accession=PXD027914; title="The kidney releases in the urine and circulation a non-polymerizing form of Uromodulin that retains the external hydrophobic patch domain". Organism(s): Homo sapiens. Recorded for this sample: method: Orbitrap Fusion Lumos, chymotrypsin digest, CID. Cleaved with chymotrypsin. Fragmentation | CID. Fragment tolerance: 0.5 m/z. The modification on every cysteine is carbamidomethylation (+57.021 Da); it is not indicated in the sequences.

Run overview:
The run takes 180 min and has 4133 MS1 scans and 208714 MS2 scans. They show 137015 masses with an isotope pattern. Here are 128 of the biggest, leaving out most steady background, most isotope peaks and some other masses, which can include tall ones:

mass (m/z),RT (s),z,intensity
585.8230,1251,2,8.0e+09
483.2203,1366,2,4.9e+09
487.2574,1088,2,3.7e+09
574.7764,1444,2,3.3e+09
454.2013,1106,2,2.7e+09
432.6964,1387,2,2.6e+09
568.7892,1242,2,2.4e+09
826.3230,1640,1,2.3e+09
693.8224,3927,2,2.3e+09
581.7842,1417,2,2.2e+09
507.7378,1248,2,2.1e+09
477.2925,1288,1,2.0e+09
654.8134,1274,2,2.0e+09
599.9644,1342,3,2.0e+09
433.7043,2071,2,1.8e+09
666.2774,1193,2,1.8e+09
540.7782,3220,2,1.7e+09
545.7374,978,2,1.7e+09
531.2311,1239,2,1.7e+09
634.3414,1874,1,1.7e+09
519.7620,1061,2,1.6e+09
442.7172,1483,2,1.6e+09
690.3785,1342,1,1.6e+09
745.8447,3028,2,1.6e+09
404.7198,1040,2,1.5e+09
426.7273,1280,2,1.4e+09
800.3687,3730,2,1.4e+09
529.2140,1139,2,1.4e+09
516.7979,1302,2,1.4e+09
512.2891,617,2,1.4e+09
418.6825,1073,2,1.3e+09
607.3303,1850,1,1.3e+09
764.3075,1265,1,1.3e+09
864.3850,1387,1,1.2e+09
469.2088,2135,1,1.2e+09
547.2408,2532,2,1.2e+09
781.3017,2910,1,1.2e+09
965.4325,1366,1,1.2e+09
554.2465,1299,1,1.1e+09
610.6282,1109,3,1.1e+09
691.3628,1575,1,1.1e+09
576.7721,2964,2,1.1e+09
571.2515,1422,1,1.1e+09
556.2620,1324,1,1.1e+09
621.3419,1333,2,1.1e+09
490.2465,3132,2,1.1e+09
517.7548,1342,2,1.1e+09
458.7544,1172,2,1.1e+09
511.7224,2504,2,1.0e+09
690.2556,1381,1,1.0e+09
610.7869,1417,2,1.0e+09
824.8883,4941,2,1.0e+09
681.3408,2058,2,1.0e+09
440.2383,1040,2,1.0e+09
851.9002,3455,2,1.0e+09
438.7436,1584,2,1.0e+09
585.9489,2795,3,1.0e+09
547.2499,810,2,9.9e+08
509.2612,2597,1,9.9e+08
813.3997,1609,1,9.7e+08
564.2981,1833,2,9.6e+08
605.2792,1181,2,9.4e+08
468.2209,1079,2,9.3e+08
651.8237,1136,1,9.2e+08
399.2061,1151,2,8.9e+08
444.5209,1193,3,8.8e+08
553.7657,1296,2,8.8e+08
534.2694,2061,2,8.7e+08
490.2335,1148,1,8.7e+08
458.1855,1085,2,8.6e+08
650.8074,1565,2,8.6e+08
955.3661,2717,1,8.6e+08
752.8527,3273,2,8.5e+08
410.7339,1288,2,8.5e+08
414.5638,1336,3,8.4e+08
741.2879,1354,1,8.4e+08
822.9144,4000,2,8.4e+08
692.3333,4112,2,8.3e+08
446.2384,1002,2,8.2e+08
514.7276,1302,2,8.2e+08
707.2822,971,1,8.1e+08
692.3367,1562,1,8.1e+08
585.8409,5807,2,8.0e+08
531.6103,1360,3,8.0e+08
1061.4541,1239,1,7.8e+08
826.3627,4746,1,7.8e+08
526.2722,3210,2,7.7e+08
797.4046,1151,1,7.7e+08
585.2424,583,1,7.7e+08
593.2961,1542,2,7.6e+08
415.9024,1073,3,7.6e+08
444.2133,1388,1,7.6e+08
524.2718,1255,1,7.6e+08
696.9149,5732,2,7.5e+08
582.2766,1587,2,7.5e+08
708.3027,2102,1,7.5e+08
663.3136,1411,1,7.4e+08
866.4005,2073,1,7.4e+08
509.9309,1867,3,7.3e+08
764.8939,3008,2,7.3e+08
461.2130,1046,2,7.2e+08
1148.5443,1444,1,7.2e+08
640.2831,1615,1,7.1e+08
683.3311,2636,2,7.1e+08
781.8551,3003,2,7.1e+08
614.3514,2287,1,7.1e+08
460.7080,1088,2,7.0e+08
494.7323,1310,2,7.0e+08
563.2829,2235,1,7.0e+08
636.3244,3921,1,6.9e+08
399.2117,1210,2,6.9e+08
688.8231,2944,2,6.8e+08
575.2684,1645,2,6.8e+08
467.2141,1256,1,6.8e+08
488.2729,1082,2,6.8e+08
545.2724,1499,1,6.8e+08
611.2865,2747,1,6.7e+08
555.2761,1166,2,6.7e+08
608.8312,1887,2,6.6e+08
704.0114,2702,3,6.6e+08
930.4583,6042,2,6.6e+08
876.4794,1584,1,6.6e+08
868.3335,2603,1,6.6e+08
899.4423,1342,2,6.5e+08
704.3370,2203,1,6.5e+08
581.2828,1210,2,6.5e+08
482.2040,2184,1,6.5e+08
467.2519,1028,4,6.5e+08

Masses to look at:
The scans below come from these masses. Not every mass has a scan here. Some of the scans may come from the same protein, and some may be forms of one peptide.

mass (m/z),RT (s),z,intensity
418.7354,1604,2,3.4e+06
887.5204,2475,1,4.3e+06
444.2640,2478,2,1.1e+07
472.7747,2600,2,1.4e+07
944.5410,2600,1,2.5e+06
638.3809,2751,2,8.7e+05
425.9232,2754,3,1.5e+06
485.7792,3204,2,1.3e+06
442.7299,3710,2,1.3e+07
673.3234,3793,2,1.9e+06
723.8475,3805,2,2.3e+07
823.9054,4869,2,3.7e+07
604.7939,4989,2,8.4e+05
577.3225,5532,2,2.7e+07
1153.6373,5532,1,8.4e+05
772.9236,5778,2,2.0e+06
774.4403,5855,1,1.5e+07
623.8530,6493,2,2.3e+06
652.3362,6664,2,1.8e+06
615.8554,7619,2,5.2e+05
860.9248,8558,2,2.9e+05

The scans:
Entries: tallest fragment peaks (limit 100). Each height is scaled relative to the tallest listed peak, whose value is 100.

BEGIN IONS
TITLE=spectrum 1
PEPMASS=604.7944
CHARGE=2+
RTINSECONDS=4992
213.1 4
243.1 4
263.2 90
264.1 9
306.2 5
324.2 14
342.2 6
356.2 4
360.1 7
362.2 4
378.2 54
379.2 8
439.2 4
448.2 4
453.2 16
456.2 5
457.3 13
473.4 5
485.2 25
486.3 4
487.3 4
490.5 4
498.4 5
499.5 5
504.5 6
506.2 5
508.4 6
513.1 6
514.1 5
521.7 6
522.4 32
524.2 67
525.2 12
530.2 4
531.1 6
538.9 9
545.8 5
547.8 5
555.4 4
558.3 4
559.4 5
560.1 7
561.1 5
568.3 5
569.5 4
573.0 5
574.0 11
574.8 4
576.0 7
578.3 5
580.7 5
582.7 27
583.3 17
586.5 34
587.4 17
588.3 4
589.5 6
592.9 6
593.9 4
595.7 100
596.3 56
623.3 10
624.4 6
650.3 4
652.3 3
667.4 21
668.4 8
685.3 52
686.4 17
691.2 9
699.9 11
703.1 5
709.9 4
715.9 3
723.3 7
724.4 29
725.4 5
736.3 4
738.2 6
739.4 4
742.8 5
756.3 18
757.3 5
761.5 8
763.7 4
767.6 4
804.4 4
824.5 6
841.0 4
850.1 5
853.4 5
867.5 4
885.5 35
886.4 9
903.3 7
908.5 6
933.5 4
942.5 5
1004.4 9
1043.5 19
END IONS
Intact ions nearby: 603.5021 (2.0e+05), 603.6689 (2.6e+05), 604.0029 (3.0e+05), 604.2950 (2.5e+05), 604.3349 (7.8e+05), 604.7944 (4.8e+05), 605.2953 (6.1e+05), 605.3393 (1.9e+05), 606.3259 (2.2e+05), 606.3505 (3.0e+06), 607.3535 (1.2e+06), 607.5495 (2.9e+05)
Fragment ions: y3 324.2; y4 453.2; y5 524.2; y6 623.3; y7 724.4; y8 853.4; b2 243.1; b3 356.2; b4 485.2; b5 586.5; b6 685.3; b7 756.3; b8 885.5; b9 942.5; b10 1043.5; y3-H2O 306.2; y5-H2O 506.2; b5-H2O 568.3; b6-H2O 667.4; b8-H2O 867.5; a4 457.3; precursor-H2O++ 595.7; b4 iso1 486.3; y5 iso1 525.2; b5 iso1 587.4; b6 iso1 686.4; y7 iso1 725.4; b7 iso1 757.3; b8 iso1 886.4
Best candidate: NQLETVAEGTF
Match confidence: secure
Lower-ranked matches: n/a
From: Carboxypeptidase N subunit 2 (CPN2, P22792)

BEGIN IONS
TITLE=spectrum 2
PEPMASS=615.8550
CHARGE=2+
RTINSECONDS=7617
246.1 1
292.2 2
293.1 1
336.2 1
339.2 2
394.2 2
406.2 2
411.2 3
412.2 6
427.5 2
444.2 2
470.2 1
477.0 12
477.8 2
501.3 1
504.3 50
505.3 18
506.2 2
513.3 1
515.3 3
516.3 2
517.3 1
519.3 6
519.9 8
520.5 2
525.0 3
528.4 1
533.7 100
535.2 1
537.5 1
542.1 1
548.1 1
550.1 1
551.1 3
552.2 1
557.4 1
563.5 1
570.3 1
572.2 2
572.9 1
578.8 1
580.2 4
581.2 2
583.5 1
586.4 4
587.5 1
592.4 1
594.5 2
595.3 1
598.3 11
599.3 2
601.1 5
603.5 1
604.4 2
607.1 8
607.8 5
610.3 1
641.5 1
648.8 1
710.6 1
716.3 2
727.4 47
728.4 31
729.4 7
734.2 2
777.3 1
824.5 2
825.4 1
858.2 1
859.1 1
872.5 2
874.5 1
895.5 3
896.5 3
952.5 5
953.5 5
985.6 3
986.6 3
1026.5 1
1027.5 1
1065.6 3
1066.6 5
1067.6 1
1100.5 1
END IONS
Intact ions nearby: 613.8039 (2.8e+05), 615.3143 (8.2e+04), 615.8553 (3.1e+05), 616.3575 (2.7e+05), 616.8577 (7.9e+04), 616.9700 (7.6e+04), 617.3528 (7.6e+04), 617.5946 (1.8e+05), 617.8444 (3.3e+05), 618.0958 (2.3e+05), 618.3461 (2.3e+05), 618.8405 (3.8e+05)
Fragment ions: y5 504.3; y8 872.5; y9 985.6; b4 515.3; b6 727.4; b8 895.5; b9 952.5; b9++ 477.0; b10 1065.6; b10++ 533.7; a5 586.4; y5 iso1 505.3
Best candidate: NMLRVLPAGLF
Match confidence: secure
Lower-ranked matches: n/a
From: Carboxypeptidase N subunit 2 (CPN2, P22792)

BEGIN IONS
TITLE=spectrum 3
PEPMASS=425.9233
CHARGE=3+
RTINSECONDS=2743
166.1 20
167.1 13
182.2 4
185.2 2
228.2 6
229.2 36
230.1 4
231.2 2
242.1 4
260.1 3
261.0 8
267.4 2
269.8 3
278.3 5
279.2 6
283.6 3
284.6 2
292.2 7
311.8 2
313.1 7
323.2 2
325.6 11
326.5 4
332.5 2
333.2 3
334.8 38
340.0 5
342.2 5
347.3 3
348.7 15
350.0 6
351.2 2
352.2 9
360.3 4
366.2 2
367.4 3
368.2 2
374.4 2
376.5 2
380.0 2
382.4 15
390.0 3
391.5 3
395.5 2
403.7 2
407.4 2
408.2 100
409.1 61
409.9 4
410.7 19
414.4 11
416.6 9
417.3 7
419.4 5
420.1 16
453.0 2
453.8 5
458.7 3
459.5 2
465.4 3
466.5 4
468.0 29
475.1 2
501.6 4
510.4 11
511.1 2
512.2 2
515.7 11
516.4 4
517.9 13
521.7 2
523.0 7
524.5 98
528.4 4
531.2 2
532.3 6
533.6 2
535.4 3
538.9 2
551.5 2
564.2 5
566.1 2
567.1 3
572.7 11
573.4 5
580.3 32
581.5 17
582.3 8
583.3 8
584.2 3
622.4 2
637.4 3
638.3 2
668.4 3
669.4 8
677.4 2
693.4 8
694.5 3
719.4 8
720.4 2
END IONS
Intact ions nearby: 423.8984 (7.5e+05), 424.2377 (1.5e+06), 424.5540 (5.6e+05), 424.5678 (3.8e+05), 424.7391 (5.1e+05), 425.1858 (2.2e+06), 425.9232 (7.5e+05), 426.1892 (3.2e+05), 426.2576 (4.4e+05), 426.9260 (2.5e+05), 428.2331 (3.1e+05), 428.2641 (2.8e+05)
Fragment ions: y2 229.2; y3 342.2; y5 580.3; y6 693.4; y9++ 517.9; y10++ 582.3; b2 242.1; b4 512.2; b5 583.3; b6++ 348.7; b8++ 468.0; b9++ 524.5; b10++ or y10-H2O++ 572.7; precursor-H2O+++ 420.1; b5 iso1 584.2; y6 iso1 694.5
Best candidate: LQRNAITHLPL
Match confidence: secure
Lower-ranked matches: n/a
From: Carboxypeptidase N subunit 2 (CPN2, P22792)

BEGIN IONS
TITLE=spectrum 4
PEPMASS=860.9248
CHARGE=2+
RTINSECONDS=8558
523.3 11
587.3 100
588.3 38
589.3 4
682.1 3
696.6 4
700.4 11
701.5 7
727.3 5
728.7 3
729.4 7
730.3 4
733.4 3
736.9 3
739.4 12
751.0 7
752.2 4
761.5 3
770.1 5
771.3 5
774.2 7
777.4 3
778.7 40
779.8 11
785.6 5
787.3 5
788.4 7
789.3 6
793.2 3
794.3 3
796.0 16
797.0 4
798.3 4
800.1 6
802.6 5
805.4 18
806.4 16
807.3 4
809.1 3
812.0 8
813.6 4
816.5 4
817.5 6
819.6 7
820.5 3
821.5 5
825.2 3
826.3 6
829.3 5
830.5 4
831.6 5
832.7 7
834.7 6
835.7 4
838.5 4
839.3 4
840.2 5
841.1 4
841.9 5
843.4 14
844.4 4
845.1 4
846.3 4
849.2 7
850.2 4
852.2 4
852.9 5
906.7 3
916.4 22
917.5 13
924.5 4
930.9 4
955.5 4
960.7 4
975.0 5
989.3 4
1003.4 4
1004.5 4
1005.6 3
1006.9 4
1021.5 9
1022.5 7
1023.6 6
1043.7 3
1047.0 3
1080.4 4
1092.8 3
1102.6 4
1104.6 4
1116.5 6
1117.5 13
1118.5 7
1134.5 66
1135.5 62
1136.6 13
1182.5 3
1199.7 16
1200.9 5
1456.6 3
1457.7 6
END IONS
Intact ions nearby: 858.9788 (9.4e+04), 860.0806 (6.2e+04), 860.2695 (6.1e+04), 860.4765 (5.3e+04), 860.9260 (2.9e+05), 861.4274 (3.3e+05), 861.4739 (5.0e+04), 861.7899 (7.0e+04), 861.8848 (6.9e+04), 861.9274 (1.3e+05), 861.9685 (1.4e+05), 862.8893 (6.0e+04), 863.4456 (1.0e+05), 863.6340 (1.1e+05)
Fragment ions: y5 587.3; y6 700.4; y8 916.4; b7 805.4; b9 1021.5; b10 1134.5; b13 1456.6; b7-NH3 788.4; b10-H2O 1116.5; b10-NH3 1117.5; y5 iso1 588.3; y8 iso1 917.5; b9 iso1 1022.5; b10-NH3 iso1 1118.5
Best candidate: FLDSN[+0.9840]NISELPPQVF
Match confidence: uncertain
Lower-ranked matches: FLDSNN[+0.9840]ISELPPQVF, outside chance
From: Carboxypeptidase N subunit 2 (CPN2, P22792)

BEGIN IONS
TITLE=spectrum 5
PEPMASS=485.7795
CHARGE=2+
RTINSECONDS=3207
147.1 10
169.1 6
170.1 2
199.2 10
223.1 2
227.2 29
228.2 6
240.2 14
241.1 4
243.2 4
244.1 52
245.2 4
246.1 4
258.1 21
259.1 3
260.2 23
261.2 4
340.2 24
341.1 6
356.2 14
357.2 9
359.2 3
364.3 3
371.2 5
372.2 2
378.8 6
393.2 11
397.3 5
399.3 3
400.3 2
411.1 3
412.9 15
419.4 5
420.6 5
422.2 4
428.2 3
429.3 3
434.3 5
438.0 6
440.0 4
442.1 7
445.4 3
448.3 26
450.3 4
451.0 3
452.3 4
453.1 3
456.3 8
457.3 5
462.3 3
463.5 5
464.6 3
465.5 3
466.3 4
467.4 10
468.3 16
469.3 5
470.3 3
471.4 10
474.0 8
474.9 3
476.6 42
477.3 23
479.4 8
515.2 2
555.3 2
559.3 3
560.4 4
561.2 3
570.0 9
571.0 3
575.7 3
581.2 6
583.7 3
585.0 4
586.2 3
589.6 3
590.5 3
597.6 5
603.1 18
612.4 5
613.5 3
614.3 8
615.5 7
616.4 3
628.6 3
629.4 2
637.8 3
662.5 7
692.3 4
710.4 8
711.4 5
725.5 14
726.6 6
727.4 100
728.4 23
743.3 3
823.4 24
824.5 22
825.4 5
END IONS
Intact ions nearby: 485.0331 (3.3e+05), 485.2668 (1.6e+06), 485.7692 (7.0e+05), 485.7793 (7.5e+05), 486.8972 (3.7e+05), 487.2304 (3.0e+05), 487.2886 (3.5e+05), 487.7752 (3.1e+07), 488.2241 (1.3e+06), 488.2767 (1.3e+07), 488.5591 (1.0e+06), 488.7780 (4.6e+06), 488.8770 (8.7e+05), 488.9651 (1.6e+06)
Relative to scan 2, this peptide measures about 260.15 Da lighter. The peaks in common include that scan's b4 and b6. Shifted by that mass: that scan's y5 to 244.1 (y3 here), y8 to 612.4 (y6 here), y9 to 725.5 (y7 here).
Fragment ions: y2 147.1; y3 244.1; y4 357.2; y5 456.3; y6 612.4; y7 725.5; b2 246.1; b3 359.2; b4 515.2; b4++ 258.1; b5 614.3; b6 727.4; b7++ 412.9; b8++ 448.3; b6-NH3 710.4; precursor-H2O++ 476.6; y6 iso1 613.5; b6-NH3 iso1 711.4; y7 iso1 726.6; b6 iso1 728.4
Best candidate: NMLRVLPAG
Match confidence: secure
Lower-ranked matches: n/a
From: Carboxypeptidase N subunit 2 (CPN2, P22792)

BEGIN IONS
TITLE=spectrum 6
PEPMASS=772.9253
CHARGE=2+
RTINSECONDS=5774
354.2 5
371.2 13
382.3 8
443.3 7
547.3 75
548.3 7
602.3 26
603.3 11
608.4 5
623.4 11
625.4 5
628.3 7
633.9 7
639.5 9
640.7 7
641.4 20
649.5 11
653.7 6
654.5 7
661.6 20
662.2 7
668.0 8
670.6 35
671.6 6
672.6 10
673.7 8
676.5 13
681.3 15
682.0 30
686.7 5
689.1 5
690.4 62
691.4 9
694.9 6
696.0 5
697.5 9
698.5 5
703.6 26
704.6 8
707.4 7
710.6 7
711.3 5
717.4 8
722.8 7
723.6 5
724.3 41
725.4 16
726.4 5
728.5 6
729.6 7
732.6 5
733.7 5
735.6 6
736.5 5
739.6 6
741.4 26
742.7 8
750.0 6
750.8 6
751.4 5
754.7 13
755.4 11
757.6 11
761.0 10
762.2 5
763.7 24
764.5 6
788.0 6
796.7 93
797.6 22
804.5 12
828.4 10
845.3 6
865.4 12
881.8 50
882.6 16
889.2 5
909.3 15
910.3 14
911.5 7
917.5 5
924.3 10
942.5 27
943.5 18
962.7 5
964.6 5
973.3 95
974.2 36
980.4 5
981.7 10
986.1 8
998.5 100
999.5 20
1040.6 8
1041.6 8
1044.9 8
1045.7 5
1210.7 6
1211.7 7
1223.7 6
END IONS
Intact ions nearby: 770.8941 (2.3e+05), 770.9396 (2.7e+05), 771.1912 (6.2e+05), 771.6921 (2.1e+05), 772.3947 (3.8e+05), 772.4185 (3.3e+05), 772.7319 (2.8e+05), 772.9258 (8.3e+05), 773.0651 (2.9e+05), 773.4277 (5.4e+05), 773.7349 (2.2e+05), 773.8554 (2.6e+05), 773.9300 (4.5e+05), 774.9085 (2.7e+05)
Fragment ions: y5 547.3; y7 717.4; y8 804.5; y9 917.5; b4 443.3; b6 628.3; b7 741.4; b8 828.4; b10 998.5; b12 1223.7; b14++ 690.4; precursor-H2O++ 763.7; y5 iso1 548.3; b10 iso1 999.5
Best candidate: KLSNNALSGLPQGVF
Match confidence: secure
Lower-ranked matches: n/a
From: Carboxypeptidase N subunit 2 (CPN2, P22792)

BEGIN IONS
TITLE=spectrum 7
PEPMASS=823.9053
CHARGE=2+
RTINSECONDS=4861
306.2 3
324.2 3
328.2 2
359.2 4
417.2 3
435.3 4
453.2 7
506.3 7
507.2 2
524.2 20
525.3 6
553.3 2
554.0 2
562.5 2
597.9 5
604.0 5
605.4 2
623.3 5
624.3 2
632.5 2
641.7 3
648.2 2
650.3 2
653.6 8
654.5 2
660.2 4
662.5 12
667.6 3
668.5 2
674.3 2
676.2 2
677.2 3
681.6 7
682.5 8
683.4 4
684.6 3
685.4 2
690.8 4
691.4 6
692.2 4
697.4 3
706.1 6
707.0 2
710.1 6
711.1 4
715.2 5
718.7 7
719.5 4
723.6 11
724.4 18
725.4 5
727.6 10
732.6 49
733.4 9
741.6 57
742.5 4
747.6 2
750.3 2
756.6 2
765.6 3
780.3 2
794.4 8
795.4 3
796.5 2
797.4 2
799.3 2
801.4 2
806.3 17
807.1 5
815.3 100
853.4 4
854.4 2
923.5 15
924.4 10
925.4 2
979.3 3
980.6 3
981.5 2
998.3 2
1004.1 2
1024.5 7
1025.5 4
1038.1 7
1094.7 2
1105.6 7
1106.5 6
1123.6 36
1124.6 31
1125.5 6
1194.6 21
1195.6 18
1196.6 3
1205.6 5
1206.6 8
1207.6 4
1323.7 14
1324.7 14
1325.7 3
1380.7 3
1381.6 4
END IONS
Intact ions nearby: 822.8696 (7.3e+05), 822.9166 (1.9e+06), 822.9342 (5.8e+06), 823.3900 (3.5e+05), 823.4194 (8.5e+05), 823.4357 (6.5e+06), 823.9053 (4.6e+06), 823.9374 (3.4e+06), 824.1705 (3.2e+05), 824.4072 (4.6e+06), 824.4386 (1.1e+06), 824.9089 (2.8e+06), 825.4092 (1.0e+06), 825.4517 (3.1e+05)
Against scan 1, this peptide measures about 438.22 Da heavier. Shared peaks include scan 1's y3, y4, y5, y6, y7 and y8. Shifted by that mass: that scan's b3 to 794.4 (b7 here), b4 to 923.5 (b8 here), b5 to 1024.5 (b9 here), b6 to 1123.6 (b10 here), b7 to 1194.6 (b11 here).
Fragment ions: y3 324.2; y4 453.2; y5 524.2; y6 623.3; y7 724.4; y8 853.4; b5 553.3; b7 794.4; b8 923.5; b9 1024.5; b10 1123.6; b11 1194.6; b12 1323.7; b12++ 662.5; b13 1380.7; b14++ 741.6; y3-H2O 306.2; y4-H2O 435.3; y5-H2O 506.3; y6-H2O 605.4; b10-H2O 1105.6; precursor-H2O++ 815.3; y6 iso1 624.3; y7 iso1 725.4; b7 iso1 795.4; y8 iso1 854.4; b8 iso1 924.4; b9 iso1 1025.5; b10 iso1 1124.6; b11 iso1 1195.6; b12 iso1 1324.7
Best candidate: SLTHNQLETVAEGTF
Match confidence: secure
Lower-ranked matches: n/a
From: Carboxypeptidase N subunit 2 (CPN2, P22792)

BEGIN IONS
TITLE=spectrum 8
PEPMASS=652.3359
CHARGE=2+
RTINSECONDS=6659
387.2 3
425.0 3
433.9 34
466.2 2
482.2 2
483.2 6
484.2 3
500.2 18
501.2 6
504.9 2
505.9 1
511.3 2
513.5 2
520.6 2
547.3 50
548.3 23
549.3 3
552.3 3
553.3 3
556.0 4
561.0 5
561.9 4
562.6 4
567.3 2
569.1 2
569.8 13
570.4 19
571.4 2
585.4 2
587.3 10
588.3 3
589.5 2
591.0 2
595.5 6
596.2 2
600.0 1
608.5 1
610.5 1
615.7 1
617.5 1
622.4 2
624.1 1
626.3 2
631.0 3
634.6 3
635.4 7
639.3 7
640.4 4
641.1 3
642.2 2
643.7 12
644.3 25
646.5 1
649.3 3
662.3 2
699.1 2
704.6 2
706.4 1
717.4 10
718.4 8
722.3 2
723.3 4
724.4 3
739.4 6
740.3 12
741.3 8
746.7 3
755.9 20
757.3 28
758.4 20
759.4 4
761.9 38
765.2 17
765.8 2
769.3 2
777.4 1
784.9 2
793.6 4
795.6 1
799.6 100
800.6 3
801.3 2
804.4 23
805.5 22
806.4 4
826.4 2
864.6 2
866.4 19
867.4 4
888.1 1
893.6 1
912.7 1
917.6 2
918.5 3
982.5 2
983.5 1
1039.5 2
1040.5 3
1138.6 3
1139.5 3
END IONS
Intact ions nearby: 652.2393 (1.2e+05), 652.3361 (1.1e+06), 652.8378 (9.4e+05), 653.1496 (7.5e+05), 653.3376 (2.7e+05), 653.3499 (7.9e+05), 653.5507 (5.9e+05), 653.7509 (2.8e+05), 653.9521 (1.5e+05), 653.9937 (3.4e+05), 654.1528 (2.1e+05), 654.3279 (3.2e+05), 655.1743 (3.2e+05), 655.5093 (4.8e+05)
Against scan 6, this peptide measures about 241.18 Da lighter. The peaks in common include scan 6's y5, y7, y8 and y9. Shifted by that mass: that scan's b6 to 387.2 (b4 here), b7 to 500.2 (b5 here), b8 to 587.3 (b6 here), b10 to 757.3 (b8 here), b12 to 982.5 (b10 here).
Fragment ions: y5 547.3; y7 717.4; y8 804.4; y9 917.6; b4 387.2; b5 500.2; b6 587.3; b7 644.3; b8 757.3; b10 982.5; b12 1138.6; b5-NH3 483.2; b8-H2O 739.4; b8-NH3 740.3; precursor-H2O++ 643.7; b5 iso1 501.2; y5 iso1 548.3; b6 iso1 588.3; b10 iso1 983.5
Best candidate: SNNALSGLPQGVF
Match confidence: secure
Lower-ranked matches: n/a
From: Carboxypeptidase N subunit 2 (CPN2, P22792)

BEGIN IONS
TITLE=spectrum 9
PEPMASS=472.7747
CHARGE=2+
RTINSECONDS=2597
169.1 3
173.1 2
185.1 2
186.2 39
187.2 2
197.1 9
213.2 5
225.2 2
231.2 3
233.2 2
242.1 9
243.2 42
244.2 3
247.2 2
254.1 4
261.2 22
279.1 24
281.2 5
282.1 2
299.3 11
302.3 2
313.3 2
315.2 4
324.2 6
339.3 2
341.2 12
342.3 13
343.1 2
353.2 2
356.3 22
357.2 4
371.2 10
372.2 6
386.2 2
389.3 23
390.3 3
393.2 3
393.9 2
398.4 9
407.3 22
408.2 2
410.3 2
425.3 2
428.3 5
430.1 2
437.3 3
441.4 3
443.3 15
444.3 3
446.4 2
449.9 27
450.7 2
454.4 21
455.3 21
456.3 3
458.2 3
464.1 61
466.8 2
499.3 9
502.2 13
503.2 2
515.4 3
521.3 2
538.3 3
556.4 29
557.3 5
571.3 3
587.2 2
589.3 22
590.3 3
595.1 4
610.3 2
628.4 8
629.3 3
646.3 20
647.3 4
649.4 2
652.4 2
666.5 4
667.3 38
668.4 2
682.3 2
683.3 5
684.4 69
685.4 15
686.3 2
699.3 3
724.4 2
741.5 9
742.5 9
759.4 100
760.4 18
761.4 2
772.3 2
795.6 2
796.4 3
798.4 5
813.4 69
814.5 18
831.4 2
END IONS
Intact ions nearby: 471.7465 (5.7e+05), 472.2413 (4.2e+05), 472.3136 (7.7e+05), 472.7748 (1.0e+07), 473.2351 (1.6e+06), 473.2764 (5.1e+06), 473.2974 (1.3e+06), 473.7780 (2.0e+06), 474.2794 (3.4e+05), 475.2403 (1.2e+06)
Fragment ions: y2 261.2; y3 389.3; y4 502.2; y5 589.3; y6 646.3; y7 759.4; b2 186.2; b3 299.3; b4 356.3; b5 443.3; b6 556.4; b7 684.4; b8 813.4; b8++ 407.3; y2-H2O 243.2; y3-H2O 371.2; y5-H2O 571.3; y6-H2O 628.4; y7-H2O 741.5; b2-NH3 169.1; b3-H2O 281.2; b5-H2O 425.3; b6-H2O 538.3; b7-H2O 666.5; b8-NH3 796.4; precursor-H2O++ 464.1; b4 iso1 357.2; y3 iso1 390.3; y4 iso1 503.2; b6 iso1 557.3; y5 iso1 590.3; y6 iso1 647.3; b7 iso1 685.4; y7 iso1 760.4; b8 iso1 814.5
Best candidate: GKLGSLQEL
Match confidence: secure
Lower-ranked matches: n/a
From: Carboxypeptidase N subunit 2 (CPN2, P22792)

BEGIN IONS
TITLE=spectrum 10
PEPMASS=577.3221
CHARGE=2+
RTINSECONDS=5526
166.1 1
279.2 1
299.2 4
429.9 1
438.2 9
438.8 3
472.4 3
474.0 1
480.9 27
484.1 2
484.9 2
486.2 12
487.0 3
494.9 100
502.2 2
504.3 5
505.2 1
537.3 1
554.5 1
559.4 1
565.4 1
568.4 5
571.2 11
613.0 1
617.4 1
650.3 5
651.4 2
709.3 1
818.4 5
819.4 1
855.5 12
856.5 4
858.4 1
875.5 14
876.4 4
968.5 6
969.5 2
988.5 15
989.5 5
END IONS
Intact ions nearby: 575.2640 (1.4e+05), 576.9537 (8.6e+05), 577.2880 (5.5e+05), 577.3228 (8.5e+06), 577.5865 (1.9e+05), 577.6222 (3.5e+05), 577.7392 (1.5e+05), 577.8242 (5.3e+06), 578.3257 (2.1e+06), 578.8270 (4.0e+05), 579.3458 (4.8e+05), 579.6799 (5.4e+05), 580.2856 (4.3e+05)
Fragment ions: y1 166.1; y5 504.3; y8 855.5; y9 968.5; y9++ 484.9; b3 299.2; b5 537.3; b6 650.3; b8 818.4; b9 875.5; b9++ 438.2; b10 988.5; b10++ 494.9; precursor-H2O++ 568.4; y5 iso1 505.2; b6 iso1 651.4; b8 iso1 819.4; y8 iso1 856.5; b9 iso1 876.4; y9 iso1 969.5; b10 iso1 989.5
Best candidate: NAITHLPAGIF
Match confidence: secure
Lower-ranked matches: n/a
From: Carboxypeptidase N subunit 2 (CPN2, P22792)

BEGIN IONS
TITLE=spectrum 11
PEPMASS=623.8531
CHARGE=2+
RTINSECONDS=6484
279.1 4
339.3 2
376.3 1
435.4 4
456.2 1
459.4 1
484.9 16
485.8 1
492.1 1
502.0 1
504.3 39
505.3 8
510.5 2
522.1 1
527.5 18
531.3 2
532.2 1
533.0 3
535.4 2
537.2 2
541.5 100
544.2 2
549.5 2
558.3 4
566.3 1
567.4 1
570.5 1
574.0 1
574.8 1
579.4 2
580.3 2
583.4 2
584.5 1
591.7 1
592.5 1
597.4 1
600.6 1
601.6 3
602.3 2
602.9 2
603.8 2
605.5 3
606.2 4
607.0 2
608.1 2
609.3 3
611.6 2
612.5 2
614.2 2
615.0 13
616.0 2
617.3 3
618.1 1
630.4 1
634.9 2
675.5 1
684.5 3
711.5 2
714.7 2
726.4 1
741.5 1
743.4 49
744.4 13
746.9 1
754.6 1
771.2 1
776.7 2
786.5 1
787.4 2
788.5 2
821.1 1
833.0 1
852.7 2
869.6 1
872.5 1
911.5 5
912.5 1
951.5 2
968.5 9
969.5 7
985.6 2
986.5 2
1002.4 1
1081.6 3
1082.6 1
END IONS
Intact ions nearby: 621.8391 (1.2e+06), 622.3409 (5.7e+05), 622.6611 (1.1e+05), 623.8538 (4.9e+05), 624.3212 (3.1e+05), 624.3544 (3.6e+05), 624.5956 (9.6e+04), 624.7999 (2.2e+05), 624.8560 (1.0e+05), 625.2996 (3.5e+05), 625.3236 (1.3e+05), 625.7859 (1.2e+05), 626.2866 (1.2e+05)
Against scan 2, this peptide measures about 16.00 Da heavier. Shared peaks include scan 2's y5 and y9. Moved by the same mass, divided by the ion's charge: scan 2's b6 to 743.4, b8 to 911.5, b9 to 968.5, b9++ to 484.9, b10 to 1081.6.
Fragment ions: y2 279.1; y5 504.3; y6 617.3; y9 985.6; b6 743.4; b8 911.5; b9 968.5; b9++ 484.9; b10 1081.6; b10++ 541.5; a5 602.3; precursor-H2O++ 615.0; y5 iso1 505.3; y6 iso1 618.1; b6 iso1 744.4; b8 iso1 912.5; y9 iso1 986.5; b10 iso1 1082.6
Best candidate: NM[+15.9949]LRVLPAGLF
Match confidence: secure
Lower-ranked matches: n/a
From: Carboxypeptidase N subunit 2 (CPN2, P22792)

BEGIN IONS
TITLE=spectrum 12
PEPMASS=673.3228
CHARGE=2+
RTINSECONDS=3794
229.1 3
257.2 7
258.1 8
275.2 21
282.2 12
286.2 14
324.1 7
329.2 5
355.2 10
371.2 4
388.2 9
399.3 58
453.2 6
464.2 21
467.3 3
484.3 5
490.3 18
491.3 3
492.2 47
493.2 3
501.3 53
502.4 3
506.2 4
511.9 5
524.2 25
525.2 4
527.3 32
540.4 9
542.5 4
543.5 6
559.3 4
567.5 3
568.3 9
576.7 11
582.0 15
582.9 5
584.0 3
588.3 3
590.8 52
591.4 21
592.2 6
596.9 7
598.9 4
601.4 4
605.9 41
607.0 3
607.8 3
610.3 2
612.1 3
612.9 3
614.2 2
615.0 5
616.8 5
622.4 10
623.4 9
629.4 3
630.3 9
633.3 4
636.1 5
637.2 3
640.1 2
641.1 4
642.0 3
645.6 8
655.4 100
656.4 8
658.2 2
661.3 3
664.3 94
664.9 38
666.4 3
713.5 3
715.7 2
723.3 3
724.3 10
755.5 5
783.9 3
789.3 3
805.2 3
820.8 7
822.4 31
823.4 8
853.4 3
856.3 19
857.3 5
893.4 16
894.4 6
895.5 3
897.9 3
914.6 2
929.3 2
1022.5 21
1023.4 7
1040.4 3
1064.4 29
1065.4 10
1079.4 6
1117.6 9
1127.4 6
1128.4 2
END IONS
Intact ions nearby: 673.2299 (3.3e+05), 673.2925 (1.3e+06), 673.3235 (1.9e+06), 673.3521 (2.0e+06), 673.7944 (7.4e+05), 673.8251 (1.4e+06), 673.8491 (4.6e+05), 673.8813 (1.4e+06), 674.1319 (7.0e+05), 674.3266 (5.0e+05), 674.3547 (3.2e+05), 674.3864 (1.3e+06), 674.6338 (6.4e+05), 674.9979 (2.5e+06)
Compared with scan 1, the neutral mass is about 137.06 Da heavier. The peaks in common include that scan's y3, y4, y5, y7 and y8. Shifted by that mass: scan 1's b4 to 622.4 (b5 here), b5 to 723.3 (b6 here), b6 to 822.4 (b7 here), b7 to 893.4 (b8 here), b8 to 1022.5 (b9 here).
Fragment ions: y3 324.1; y4 453.2; y5 524.2; y7 724.3; y8 853.4; b5 622.4; b6 723.3; b7 822.4; b8 893.4; b9 1022.5; b10 1079.4; b10++ 540.4; b11++ 590.8; y5-H2O 506.2; precursor-H2O++ 664.3; y5 iso1 525.2; b7 iso1 823.4; b8 iso1 894.4; b9 iso1 1023.4
Best candidate: HNQLETVAEGTF
Match confidence: secure
Lower-ranked matches: n/a
From: Carboxypeptidase N subunit 2 (CPN2, P22792)

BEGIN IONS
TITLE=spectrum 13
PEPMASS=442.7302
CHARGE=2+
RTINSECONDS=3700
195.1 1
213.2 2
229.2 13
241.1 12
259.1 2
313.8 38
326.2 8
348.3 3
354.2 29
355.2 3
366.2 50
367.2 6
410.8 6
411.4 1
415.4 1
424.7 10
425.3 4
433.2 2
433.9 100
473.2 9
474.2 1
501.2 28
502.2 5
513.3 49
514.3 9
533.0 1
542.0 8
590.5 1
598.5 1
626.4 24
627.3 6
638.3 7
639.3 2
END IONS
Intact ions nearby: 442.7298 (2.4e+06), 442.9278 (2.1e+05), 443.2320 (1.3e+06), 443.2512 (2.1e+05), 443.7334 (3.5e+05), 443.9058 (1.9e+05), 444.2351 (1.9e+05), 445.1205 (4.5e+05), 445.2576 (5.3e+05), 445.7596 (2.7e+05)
Fragment ions: y2 229.2; y3 366.2; y4 513.3; y5 626.4; y5++ 313.8; y3-H2O 348.3; b2-H2O 241.1; b3-H2O 354.2; b4-H2O 501.2; b5-H2O 638.3; precursor-H2O++ 433.9; y3 iso1 367.2; b4-H2O iso1 502.2; y4 iso1 514.3; y5 iso1 627.3; b5-H2O iso1 639.3
Best candidate: EELFHPL
Match confidence: secure
Lower-ranked matches: n/a
From: Carboxypeptidase N subunit 2 (CPN2, P22792) (or a close relative)

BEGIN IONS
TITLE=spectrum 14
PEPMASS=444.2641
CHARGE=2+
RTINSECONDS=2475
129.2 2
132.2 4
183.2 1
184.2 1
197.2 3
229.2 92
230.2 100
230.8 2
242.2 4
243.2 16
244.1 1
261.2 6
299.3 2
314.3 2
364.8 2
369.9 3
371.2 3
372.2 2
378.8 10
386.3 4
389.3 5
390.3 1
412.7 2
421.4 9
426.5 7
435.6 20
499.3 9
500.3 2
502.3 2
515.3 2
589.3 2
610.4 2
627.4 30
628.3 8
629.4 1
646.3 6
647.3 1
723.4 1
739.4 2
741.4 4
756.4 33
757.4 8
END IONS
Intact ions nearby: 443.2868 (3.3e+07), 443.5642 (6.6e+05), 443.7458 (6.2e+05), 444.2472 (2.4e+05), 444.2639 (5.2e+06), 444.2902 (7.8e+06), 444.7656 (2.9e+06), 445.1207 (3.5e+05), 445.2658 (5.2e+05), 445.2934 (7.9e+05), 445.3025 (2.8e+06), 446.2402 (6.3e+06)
Compared with scan 9, the neutral mass is about 57.02 Da lighter. The peaks in common include that scan's y2, y3, y4 and y6. Moved by the same mass: that scan's b3 to 242.2 (b2 here), b5 to 386.3 (b4 here), b6 to 499.3 (b5 here), b7 to 627.4 (b6 here), b8 to 756.4 (b7 here).
Fragment ions: y1 132.2; y2 261.2; y3 389.3; y4 502.3; y6 646.3; b2 242.2; b4 386.3; b5 499.3; b6 627.4; b7 756.4; b7++ 378.8; y2-H2O 243.2; y3-H2O 371.2; y7-H2O 741.4; b6-NH3 610.4; b7-NH3 739.4; precursor-H2O++ 435.6; y3 iso1 390.3; b5 iso1 500.3; y6 iso1 647.3; b7 iso1 757.4
Best candidate: KLGSLQEL
Match confidence: secure
Lower-ranked matches: n/a
From: Carboxypeptidase N subunit 2 (CPN2, P22792)

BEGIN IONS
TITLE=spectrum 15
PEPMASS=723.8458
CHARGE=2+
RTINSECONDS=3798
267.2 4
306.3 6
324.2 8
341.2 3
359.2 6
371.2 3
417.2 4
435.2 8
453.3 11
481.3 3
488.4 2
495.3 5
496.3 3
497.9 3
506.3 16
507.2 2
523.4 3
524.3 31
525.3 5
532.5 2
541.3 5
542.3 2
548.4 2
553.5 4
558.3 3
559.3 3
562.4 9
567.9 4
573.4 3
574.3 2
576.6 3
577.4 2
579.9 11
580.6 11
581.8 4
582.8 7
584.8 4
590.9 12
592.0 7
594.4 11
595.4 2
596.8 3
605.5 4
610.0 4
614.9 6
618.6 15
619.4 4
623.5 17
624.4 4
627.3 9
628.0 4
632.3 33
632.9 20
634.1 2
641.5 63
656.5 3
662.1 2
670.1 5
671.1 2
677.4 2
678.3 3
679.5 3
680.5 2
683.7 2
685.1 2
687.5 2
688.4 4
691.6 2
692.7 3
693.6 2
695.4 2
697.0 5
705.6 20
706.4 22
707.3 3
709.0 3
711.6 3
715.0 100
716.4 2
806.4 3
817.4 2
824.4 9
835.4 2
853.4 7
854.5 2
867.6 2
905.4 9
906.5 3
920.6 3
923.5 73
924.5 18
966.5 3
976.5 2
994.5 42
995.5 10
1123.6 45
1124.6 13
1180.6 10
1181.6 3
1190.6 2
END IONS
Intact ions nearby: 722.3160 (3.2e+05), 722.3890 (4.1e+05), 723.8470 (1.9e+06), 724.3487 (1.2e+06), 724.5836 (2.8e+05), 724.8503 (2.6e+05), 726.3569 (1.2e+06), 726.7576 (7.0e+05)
Against scan 12, this peptide measures about 101.05 Da heavier. Recurring here: scan 12's y3, y4, y5 and y8. Shifted by that mass: scan 12's b6 to 824.4 (b7 here), b7 to 923.5 (b8 here), b8 to 994.5 (b9 here), b9 to 1123.6 (b10 here), b10 to 1180.6 (b11 here).
Fragment ions: y2 267.2; y3 324.2; y4 453.3; y5 524.3; y6 623.5; y8 853.4; b4 481.3; b5 594.4; b7 824.4; b8 923.5; b9 994.5; b10 1123.6; b10++ 562.4; b11 1180.6; b11++ 590.9; b12++ 641.5; y3-H2O 306.3; y4-H2O 435.2; y5-H2O 506.3; y8-H2O 835.4; y11-H2O 1190.6; b7-H2O 806.4; b8-H2O 905.4; b9-H2O 976.5; a6 695.4; b6-NH3 or y7-H2O 706.4; precursor-H2O++ 715.0; y5 iso1 525.3; b5 iso1 595.4; y6 iso1 624.4; y8 iso1 854.5; b8 iso1 924.5; b9 iso1 995.5; b10 iso1 1124.6; b11 iso1 1181.6
Best candidate: THNQLETVAEGTF
Match confidence: secure
Lower-ranked matches: n/a
From: Carboxypeptidase N subunit 2 (CPN2, P22792)

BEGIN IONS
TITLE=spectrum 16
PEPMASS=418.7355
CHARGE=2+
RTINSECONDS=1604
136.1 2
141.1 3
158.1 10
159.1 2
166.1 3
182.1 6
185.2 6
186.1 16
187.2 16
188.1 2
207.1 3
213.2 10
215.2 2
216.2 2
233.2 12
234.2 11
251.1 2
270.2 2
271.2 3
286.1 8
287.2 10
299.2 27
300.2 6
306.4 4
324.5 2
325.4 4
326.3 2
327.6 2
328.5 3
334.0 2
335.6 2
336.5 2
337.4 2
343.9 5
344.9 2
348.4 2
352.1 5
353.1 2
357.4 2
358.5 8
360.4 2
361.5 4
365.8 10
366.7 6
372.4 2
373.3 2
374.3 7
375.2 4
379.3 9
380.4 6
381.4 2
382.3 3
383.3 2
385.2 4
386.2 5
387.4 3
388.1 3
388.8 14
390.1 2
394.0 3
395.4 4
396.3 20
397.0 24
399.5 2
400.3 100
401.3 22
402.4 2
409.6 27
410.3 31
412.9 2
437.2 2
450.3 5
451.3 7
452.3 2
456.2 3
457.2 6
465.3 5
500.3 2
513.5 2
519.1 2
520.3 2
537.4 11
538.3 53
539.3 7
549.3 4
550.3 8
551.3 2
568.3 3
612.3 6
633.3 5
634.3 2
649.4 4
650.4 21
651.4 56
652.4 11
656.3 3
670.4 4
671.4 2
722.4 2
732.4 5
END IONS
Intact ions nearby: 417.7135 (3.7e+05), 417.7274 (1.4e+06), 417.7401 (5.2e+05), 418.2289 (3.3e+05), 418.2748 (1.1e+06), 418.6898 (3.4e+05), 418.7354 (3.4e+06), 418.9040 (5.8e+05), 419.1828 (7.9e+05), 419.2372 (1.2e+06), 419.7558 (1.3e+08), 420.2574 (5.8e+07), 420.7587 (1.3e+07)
Relative to scan 10, this peptide measures about 317.17 Da lighter. Shared peaks include that scan's b3, b5 and b6. Moved by the same mass: scan 10's y5 to 187.2 (y2 here), y8 to 538.3 (y5 here), y9 to 651.4 (y6 here).
Fragment ions: y2 187.2; y3 300.2; y5 538.3; y6 651.4; b2 186.1; b3 299.2; b4 400.3; b5 537.4; b6 650.4; b4-H2O 382.3; a2 158.1; a3 271.2; precursor-H2O++ 409.6; b4 iso1 401.3; y5 iso1 539.3; y6 iso1 652.4
Best candidate: NAITHLPA
Match confidence: secure
Lower-ranked matches: n/a
From: Carboxypeptidase N subunit 2 (CPN2, P22792)

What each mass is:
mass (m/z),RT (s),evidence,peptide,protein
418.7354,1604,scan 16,NAITHLPA,CPN2
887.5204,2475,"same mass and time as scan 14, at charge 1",KLGSLQEL,CPN2
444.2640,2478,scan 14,KLGSLQEL,CPN2
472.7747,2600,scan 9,GKLGSLQEL,CPN2
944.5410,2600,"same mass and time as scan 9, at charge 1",GKLGSLQEL,CPN2
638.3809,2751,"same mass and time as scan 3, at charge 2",LQRNAITHLPL,CPN2
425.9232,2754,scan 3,LQRNAITHLPL,CPN2
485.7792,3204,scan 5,NMLRVLPAG,CPN2
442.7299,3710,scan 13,EELFHPL,CPN2 (or a close relative)
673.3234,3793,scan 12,HNQLETVAEGTF,CPN2
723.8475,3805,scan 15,THNQLETVAEGTF,CPN2
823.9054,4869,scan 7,SLTHNQLETVAEGTF,CPN2
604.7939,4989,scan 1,NQLETVAEGTF,CPN2
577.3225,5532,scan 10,NAITHLPAGIF,CPN2
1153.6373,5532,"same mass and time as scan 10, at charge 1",NAITHLPAGIF,CPN2
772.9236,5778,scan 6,KLSNNALSGLPQGVF,CPN2
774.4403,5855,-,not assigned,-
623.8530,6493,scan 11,NM[+15.9949]LRVLPAGLF,CPN2
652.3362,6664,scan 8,SNNALSGLPQGVF,CPN2
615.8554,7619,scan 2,NMLRVLPAGLF,CPN2
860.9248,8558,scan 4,FLDSN[+0.9840]NISELPPQVF (site uncertain),CPN2

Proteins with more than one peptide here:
- Scans 1, 2, 3, 4, 5, 6, 7, 8, 9, 10, 11, 12, 13, 14, 15 and 16: 15 peptides of Carboxypeptidase N subunit 2 (CPN2, P22792). These scans cover residues 186-192, 199-237, 248-258, 275-285, 295-309 and 323-333 of its 545 residues. 1 of the peptides could also come from a close relative.